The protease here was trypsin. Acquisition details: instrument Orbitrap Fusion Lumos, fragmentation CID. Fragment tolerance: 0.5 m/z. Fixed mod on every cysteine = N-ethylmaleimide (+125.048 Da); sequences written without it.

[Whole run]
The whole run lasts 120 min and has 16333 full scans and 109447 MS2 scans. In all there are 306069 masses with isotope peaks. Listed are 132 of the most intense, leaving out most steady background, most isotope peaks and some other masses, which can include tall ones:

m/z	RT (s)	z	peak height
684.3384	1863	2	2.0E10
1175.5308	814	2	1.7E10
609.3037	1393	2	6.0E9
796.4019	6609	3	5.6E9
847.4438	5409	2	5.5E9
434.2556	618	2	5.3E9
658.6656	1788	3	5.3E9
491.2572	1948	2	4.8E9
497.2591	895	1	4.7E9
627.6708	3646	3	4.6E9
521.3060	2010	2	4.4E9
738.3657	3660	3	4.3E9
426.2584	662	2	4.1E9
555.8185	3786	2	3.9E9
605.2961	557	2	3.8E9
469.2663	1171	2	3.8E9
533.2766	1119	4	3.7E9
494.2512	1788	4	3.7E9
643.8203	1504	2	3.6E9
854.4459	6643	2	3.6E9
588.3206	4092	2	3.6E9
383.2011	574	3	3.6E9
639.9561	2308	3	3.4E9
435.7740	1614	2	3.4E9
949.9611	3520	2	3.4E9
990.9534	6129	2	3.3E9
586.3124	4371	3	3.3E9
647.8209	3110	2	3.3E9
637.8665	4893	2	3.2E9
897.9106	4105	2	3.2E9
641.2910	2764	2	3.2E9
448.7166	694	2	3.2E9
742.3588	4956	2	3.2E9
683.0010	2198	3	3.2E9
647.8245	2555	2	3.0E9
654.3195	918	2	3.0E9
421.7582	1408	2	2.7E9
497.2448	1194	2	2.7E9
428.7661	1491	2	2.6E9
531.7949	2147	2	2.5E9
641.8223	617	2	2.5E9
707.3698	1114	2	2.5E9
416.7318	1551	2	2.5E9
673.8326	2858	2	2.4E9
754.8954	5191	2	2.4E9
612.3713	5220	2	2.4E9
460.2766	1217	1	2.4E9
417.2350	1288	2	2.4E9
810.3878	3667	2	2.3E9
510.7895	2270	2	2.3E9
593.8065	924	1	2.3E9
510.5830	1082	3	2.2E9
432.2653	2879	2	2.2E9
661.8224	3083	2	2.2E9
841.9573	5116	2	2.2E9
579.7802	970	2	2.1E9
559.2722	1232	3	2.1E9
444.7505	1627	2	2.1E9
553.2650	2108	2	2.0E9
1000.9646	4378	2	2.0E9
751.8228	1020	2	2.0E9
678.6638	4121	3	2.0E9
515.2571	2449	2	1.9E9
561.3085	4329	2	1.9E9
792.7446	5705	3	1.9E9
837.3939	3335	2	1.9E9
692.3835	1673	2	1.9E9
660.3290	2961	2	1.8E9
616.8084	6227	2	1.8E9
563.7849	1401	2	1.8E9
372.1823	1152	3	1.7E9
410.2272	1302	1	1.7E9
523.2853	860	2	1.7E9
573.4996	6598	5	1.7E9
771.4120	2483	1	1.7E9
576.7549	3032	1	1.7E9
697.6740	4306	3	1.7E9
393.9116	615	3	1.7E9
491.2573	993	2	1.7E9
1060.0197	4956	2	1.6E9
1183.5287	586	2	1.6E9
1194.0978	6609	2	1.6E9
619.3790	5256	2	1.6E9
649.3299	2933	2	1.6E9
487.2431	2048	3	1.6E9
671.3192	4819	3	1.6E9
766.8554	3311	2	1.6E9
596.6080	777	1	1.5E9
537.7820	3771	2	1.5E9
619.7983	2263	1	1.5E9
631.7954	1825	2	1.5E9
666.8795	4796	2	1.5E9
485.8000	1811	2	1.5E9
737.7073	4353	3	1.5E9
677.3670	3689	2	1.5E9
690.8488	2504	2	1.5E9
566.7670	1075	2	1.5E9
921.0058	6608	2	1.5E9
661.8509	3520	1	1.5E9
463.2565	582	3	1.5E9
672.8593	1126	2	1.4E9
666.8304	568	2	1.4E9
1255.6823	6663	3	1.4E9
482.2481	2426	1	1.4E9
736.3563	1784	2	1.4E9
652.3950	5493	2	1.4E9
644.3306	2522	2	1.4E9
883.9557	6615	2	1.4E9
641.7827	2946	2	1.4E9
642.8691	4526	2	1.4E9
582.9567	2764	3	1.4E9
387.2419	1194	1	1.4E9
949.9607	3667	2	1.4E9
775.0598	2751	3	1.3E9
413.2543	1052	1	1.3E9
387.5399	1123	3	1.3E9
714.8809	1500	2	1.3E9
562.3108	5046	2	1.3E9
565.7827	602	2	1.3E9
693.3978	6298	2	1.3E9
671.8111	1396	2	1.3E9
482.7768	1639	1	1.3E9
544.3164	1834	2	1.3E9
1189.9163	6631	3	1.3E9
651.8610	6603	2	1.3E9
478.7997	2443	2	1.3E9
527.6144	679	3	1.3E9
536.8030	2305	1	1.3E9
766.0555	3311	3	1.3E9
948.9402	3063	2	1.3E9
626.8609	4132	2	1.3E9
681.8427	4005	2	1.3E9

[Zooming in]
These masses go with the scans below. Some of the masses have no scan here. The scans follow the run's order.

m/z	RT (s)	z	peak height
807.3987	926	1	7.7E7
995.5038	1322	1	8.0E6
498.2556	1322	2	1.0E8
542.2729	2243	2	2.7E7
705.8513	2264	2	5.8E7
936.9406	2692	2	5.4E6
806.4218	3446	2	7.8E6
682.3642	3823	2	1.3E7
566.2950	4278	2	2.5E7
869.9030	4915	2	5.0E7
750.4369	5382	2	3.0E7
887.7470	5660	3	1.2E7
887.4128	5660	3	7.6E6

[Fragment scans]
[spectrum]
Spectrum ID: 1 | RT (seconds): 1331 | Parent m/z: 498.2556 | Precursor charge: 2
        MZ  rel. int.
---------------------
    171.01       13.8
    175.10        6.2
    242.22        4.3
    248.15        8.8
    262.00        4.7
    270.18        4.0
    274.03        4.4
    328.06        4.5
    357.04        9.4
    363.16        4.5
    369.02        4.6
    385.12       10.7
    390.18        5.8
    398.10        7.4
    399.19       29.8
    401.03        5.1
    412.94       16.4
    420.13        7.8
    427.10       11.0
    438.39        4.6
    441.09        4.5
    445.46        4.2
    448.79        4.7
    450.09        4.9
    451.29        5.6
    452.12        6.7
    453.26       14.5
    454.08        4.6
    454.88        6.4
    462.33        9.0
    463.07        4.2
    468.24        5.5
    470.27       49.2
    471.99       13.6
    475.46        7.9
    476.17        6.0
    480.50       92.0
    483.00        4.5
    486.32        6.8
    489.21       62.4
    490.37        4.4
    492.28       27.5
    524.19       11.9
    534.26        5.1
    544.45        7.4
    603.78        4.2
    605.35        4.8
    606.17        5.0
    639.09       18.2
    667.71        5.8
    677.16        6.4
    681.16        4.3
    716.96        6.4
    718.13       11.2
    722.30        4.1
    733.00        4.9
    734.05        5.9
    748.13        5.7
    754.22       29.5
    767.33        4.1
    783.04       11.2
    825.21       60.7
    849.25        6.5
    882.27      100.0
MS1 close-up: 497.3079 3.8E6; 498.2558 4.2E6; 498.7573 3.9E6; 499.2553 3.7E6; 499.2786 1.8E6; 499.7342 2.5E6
Suggested sequence: IGADDYITK
Probability correct: 98%
Runners-up: none close
Peak identities: [(171.01, "b2"), (248.15, "y2"), (357.04, "b4"), (412.94, "y7^2+"), (471.99, "b5"), (489.21, "precursor-H2O^2+"), (524.19, "y4"), (639.09, "y5"), (748.13, "b7"), (754.22, "y6"), (825.21, "y7"), (849.25, "b8"), (882.27, "y8")]

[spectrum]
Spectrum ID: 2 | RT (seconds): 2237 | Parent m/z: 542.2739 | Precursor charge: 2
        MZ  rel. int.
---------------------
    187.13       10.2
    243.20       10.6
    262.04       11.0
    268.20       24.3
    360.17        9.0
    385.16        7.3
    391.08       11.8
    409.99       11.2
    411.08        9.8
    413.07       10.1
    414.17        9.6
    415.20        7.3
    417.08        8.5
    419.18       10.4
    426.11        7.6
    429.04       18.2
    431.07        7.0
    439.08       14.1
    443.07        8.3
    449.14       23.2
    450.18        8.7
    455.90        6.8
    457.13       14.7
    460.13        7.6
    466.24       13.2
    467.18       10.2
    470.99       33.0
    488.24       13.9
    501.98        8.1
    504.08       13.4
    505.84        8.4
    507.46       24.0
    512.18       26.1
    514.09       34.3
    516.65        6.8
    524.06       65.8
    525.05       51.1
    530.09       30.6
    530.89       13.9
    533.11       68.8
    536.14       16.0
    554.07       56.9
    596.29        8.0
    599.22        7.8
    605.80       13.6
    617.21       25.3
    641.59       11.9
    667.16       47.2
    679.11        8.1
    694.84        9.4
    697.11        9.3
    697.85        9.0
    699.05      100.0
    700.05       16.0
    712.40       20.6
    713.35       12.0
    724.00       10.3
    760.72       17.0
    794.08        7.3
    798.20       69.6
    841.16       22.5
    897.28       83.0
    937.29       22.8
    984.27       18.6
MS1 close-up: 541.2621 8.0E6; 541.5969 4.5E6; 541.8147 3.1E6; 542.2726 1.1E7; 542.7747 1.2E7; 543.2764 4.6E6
Suggested sequence: VSVMLYEDK
Probability correct: 99%
Runners-up: none close
Peak identities: [(262.04, "y2"), (391.08, "y3"), (417.08, "b4"), (449.14, "y7^2+"), (512.18, "b5-H2O"), (530.09, "b5"), (533.11, "precursor-H2O^2+"), (554.07, "y4"), (667.16, "y5"), (798.20, "y6"), (897.28, "y7"), (937.29, "b8"), (984.27, "y8")]

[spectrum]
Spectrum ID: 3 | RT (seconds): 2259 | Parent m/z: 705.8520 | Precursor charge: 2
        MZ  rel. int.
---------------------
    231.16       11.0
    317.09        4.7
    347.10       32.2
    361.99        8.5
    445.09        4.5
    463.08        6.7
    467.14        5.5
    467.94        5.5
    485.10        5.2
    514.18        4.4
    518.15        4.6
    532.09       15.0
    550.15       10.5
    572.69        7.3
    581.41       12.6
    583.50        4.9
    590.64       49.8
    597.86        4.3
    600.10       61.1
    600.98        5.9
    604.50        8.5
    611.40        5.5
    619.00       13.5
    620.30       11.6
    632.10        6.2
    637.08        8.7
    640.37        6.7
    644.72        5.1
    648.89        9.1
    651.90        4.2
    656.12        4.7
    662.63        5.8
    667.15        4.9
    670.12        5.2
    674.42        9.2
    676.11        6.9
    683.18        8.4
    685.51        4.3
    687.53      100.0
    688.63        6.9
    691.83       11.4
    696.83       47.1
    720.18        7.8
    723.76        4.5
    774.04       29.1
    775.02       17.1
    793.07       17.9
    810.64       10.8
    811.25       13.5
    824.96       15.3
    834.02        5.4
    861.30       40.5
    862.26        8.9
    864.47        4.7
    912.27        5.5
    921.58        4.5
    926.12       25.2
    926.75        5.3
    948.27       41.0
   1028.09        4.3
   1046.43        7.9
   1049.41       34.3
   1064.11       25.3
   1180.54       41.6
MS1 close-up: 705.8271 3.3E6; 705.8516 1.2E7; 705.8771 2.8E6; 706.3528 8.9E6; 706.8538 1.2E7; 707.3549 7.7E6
Suggested sequence: MVMTSSSSPGVSLK
Probability correct: 99%
Runners-up: none close
Peak identities: [(231.16, "b2"), (347.10, "y3"), (361.99, "b3"), (445.09, "b4-H2O"), (463.08, "b4"), (485.10, "y5-H2O"), (532.09, "b5-H2O"), (550.15, "b5"), (590.64, "y12^2+"), (600.10, "y6"), (600.98, "y6 iso1"), (619.00, "b6-H2O"), (637.08, "b6"), (640.37, "y13^2+"), (687.53, "y7"), (688.63, "y7 iso1"), (696.83, "precursor-H2O^2+"), (793.07, "b8-H2O"), (811.25, "b8"), (861.30, "y9"), (862.26, "y9 iso1"), (948.27, "y10"), (1046.43, "b11-H2O"), (1049.41, "y11"), (1064.11, "b11"), (1180.54, "y12")]

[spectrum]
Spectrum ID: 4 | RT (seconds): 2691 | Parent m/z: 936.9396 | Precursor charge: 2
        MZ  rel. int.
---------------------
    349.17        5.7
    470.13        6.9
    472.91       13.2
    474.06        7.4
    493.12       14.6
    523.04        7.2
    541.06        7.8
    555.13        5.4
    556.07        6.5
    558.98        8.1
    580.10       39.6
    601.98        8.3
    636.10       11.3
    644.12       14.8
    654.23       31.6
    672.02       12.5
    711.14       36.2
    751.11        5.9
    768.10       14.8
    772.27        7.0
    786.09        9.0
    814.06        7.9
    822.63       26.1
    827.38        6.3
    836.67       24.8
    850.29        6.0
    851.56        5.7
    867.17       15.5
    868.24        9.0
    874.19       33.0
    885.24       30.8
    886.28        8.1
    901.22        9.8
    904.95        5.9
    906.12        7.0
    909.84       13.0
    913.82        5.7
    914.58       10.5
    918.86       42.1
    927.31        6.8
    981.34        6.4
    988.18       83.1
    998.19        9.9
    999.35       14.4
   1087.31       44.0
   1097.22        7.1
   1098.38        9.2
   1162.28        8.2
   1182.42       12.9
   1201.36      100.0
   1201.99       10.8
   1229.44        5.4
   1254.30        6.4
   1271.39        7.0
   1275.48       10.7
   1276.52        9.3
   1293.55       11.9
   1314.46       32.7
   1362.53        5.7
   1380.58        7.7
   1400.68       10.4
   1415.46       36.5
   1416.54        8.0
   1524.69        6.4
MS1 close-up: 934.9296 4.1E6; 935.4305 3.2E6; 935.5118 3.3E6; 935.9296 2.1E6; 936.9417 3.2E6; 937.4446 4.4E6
Suggested sequence: VTEGATLNVNYMSGSSSR
Probability correct: 99%
Runners-up: none close
Peak identities: [(349.17, "y3"), (493.12, "y5"), (541.06, "b6-H2O"), (558.98, "b6"), (580.10, "y6"), (644.12, "a7"), (654.23, "b7-H2O"), (711.14, "y7"), (768.10, "b8-H2O"), (772.27, "y15^2+"), (836.67, "y16^2+"), (874.19, "y8"), (885.24, "b9"), (886.28, "b9 iso1"), (981.34, "b10-H2O"), (988.18, "y9"), (999.35, "b10"), (1087.31, "y10"), (1162.28, "b11"), (1201.36, "y11"), (1275.48, "b12-H2O"), (1276.52, "b12-H2O iso1"), (1293.55, "b12"), (1314.46, "y12"), (1362.53, "b13-H2O"), (1380.58, "b13"), (1415.46, "y13"), (1416.54, "y13 iso1"), (1524.69, "b15")]

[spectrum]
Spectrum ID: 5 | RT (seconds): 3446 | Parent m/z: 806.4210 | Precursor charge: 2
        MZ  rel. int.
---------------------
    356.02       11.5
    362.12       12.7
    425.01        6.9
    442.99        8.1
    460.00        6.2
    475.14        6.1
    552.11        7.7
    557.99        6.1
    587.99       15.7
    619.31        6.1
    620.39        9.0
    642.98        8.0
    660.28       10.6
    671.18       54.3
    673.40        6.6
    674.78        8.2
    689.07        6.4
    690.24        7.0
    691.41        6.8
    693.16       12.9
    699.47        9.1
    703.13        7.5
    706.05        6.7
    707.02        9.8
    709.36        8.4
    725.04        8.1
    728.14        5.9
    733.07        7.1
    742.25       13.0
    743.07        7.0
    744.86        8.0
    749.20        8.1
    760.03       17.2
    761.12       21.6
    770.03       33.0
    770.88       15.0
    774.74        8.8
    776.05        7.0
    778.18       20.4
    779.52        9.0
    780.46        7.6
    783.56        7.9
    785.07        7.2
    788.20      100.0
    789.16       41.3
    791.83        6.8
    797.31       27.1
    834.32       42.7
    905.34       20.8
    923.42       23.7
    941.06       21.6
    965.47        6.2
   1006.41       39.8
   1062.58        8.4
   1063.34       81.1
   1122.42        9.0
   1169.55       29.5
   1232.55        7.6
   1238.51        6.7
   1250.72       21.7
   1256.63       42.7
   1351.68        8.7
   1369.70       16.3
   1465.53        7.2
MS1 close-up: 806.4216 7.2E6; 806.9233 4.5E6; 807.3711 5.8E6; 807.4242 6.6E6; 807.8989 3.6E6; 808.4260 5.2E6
Suggested sequence: NQLSYTAYPLVTNK
Probability correct: 99%
Runners-up: none close
Peak identities: [(356.02, "b3"), (362.12, "y3"), (425.01, "b4-H2O"), (442.99, "b4"), (587.99, "b5-H2O"), (671.18, "y6"), (689.07, "b6-H2O"), (690.24, "b6-NH3"), (707.02, "b6"), (749.20, "y13^2+"), (761.12, "b7-NH3"), (778.18, "b7"), (797.31, "precursor-H2O^2+"), (834.32, "y7"), (905.34, "y8"), (923.42, "b8-H2O"), (941.06, "b8"), (1006.41, "y9"), (1169.55, "y10"), (1232.55, "b11-H2O"), (1238.51, "y11-H2O"), (1250.72, "b11"), (1256.63, "y11"), (1351.68, "b12 or y12-H2O"), (1369.70, "y12"), (1465.53, "b13")]

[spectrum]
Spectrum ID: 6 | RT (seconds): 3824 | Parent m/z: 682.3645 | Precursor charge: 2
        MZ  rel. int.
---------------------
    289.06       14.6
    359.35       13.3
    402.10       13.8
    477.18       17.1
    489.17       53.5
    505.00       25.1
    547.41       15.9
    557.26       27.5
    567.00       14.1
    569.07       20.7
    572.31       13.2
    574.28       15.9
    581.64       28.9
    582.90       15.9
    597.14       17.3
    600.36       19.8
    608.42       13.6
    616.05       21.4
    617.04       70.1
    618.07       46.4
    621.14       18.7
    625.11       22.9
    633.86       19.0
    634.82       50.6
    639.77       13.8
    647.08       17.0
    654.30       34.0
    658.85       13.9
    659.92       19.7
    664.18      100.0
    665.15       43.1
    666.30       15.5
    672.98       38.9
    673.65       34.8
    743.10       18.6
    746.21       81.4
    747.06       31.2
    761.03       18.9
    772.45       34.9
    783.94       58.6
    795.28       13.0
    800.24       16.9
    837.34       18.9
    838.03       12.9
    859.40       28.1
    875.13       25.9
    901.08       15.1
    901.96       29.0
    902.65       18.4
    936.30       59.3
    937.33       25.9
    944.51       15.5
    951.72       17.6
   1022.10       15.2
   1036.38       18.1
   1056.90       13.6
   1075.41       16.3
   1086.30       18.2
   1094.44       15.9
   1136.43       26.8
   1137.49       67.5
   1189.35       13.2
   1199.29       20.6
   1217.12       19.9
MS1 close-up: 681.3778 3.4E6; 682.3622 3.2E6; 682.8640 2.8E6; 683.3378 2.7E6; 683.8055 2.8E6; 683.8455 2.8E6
Suggested sequence: LIDYIEQSINR
Probability correct: 99%
Runners-up: none close
Peak identities: [(289.06, "y2"), (402.10, "y3"), (477.18, "a4"), (489.17, "y4"), (505.00, "b4"), (569.07, "y9^2+"), (617.04, "y5"), (672.98, "precursor-H2O^2+"), (746.21, "y6"), (859.40, "y7"), (875.13, "b7"), (1022.10, "y8"), (1075.41, "b9"), (1137.49, "y9"), (1189.35, "b10")]

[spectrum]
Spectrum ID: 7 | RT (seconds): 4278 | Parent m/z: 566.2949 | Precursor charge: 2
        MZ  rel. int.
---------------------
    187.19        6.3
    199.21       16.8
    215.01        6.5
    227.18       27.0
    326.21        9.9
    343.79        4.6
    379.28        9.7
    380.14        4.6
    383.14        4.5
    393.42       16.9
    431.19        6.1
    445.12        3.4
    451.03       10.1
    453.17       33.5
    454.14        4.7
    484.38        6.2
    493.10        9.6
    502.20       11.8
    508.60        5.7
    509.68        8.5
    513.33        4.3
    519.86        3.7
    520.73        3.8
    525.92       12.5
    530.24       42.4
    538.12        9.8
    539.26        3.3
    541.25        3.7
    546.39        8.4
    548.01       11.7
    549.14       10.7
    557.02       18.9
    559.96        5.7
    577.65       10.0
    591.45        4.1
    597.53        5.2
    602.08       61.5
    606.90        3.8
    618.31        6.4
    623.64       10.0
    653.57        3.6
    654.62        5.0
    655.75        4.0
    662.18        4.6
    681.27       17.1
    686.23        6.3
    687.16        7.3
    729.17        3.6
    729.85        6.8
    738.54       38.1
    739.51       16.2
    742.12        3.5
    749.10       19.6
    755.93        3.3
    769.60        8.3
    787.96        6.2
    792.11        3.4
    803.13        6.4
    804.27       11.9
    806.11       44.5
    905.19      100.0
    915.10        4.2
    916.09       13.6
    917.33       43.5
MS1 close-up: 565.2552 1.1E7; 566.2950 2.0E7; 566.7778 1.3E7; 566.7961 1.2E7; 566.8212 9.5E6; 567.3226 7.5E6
Suggested sequence: LIVGFPEYGH
Probability correct: 99%
Runners-up: none close
Peak identities: [(199.21, "a2"), (227.18, "b2"), (326.21, "b3"), (383.14, "b4"), (453.17, "y8^2+"), (502.20, "a5"), (509.68, "y9^2+"), (530.24, "b5"), (557.02, "precursor-H2O^2+"), (602.08, "y5"), (749.10, "y6"), (806.11, "y7"), (905.19, "y8")]

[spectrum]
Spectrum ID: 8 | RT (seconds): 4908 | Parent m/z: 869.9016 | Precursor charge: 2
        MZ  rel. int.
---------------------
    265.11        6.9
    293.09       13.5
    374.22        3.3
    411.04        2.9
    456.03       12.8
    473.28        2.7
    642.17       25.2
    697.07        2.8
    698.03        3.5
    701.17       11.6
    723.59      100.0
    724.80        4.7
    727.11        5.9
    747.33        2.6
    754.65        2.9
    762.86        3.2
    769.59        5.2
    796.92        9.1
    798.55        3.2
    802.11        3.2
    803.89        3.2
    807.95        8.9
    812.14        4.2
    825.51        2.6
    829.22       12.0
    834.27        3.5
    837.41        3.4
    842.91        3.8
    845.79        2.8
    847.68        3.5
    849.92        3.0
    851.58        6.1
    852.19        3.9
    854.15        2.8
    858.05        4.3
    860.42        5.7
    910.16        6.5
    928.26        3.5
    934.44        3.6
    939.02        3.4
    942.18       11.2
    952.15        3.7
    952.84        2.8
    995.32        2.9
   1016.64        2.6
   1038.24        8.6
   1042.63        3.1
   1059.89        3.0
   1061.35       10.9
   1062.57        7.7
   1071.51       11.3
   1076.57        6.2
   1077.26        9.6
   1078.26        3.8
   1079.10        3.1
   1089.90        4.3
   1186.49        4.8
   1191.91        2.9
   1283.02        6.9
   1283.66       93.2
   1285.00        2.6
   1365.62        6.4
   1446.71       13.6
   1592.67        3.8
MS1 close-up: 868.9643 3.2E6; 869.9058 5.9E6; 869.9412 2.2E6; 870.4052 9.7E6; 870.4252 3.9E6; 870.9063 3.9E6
Suggested sequence: YEYPDELQCVNLK
Probability correct: 99%
Runners-up: none close
Peak identities: [(265.11, "a2"), (293.09, "b2"), (374.22, "y3"), (456.03, "b3"), (473.28, "y4"), (642.17, "y10^2+"), (701.17, "y5"), (723.59, "y11^2+"), (796.92, "b6"), (812.14, "y6-NH3"), (829.22, "y6"), (910.16, "b7"), (942.18, "y7"), (1038.24, "b8"), (1071.51, "y8"), (1186.49, "y9"), (1283.66, "y10"), (1446.71, "y11"), (1592.67, "b12")]

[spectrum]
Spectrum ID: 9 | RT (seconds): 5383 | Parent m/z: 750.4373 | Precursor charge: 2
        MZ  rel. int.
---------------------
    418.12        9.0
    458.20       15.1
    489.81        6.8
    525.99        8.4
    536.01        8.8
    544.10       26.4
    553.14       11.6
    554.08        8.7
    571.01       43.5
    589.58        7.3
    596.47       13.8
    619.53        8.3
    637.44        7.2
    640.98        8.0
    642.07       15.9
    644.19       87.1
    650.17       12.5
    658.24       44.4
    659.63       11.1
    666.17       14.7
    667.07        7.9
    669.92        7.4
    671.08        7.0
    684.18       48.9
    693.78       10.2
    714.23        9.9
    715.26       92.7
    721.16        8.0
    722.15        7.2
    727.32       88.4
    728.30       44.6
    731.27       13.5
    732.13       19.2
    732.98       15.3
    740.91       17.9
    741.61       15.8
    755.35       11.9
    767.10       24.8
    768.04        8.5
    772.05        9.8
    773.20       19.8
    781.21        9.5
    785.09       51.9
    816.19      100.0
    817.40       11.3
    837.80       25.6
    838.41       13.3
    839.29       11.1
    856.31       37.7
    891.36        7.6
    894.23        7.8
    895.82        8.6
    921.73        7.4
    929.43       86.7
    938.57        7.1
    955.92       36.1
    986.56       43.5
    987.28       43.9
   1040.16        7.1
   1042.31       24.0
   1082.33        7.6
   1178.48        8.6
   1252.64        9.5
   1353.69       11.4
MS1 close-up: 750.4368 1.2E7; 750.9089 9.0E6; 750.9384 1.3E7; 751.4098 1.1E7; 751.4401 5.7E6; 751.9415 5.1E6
Suggested sequence: TDQLLLTAPVSLTK
Probability correct: 99%
Runners-up: none close
Peak identities: [(458.20, "b4"), (553.14, "b5-H2O"), (571.01, "b5"), (644.19, "y6"), (666.17, "b6-H2O"), (684.18, "b6"), (715.26, "y7"), (767.10, "b7-H2O"), (768.04, "b7-H2O iso1"), (785.09, "b7"), (816.19, "y8"), (838.41, "b8-H2O"), (856.31, "b8"), (929.43, "y9"), (1042.31, "y10"), (1252.64, "b12"), (1353.69, "b13")]

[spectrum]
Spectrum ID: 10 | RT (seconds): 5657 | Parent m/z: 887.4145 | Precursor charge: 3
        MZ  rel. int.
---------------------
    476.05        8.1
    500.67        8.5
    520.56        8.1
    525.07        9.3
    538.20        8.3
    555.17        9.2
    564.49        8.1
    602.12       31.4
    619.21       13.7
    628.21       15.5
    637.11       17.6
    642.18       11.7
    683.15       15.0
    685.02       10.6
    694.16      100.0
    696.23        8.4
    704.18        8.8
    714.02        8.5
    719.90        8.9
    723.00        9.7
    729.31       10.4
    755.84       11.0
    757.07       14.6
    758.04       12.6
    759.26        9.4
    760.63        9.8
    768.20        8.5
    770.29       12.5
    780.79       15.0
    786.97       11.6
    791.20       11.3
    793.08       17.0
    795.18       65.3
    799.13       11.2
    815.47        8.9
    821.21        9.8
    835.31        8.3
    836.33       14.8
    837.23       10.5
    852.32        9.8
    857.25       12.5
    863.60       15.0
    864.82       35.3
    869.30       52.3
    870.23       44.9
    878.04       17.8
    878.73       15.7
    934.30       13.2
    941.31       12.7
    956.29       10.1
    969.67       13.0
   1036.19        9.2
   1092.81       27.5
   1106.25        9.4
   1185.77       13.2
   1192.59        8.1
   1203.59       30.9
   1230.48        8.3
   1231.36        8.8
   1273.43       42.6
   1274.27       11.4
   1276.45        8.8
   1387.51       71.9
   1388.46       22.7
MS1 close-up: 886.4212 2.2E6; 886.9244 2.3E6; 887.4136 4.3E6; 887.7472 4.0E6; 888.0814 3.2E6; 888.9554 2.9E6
Suggested sequence: RLGEDADISTSQPSPGDVMDLWDR
Probability correct: 99%
Runners-up: none close
Peak identities: [(476.05, "y3"), (525.07, "y8^2+"), (602.12, "y10^2+"), (628.21, "b12-H2O^2+"), (637.11, "b12^2+"), (642.18, "b6"), (694.16, "y12^2+"), (704.18, "y5"), (729.31, "b14^2+"), (835.31, "y6"), (852.32, "b8-H2O or y15^2+"), (934.30, "y7"), (1092.81, "b21^2+"), (1106.25, "y9"), (1203.59, "y10"), (1273.43, "b12"), (1274.27, "b12 iso1"), (1387.51, "y12"), (1388.46, "y12 iso1")]

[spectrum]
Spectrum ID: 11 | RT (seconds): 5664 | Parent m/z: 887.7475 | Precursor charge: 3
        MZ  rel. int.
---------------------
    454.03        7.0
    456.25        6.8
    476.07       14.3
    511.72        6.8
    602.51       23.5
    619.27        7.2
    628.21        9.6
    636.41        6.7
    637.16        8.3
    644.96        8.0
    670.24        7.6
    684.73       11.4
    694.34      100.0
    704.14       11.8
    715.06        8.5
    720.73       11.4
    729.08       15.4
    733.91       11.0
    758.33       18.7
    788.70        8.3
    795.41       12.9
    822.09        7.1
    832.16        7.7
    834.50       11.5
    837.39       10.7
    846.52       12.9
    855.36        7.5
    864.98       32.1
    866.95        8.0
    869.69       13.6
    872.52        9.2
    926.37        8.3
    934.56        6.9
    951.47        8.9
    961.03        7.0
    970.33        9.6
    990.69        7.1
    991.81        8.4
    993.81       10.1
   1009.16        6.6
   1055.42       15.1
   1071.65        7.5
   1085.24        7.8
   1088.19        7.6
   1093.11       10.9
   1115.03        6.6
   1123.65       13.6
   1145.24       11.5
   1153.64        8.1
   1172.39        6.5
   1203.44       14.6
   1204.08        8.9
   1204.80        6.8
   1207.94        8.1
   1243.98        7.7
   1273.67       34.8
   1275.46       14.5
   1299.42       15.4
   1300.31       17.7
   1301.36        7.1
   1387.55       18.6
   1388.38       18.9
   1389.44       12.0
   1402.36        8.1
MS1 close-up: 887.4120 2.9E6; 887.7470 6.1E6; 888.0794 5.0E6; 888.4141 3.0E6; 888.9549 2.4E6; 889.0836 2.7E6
Suggested sequence: RLGEDADISTSQPSPGDVMDLWDR picked at isotope +1
Probability correct: 90%
Runners-up: none close
Peak identities: [(456.25, "b4"), (476.07, "y3"), (628.21, "b12-H2O^2+"), (637.16, "b12^2+"), (694.34, "y12^2+"), (704.14, "y5"), (758.33, "y13^2+"), (934.56, "y7"), (1093.11, "b21^2+"), (1145.24, "b11"), (1203.44, "y10"), (1273.67, "b12"), (1387.55, "y12"), (1388.38, "y12 iso1")]

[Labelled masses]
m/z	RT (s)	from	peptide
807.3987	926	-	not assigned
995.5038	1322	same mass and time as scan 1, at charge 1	IGADDYITK
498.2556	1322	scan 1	IGADDYITK
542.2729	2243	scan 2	VSVMLYEDK
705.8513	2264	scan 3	MVMTSSSSPGVSLK
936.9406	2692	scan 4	VTEGATLNVNYMSGSSSR
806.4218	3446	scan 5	NQLSYTAYPLVTNK
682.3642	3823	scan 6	LIDYIEQSINR
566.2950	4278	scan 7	LIVGFPEYGH
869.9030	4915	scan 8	YEYPDELQCVNLK
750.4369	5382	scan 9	TDQLLLTAPVSLTK
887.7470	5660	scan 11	RLGEDADISTSQPSPGDVMDLWDR picked at isotope +1
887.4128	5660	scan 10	RLGEDADISTSQPSPGDVMDLWDR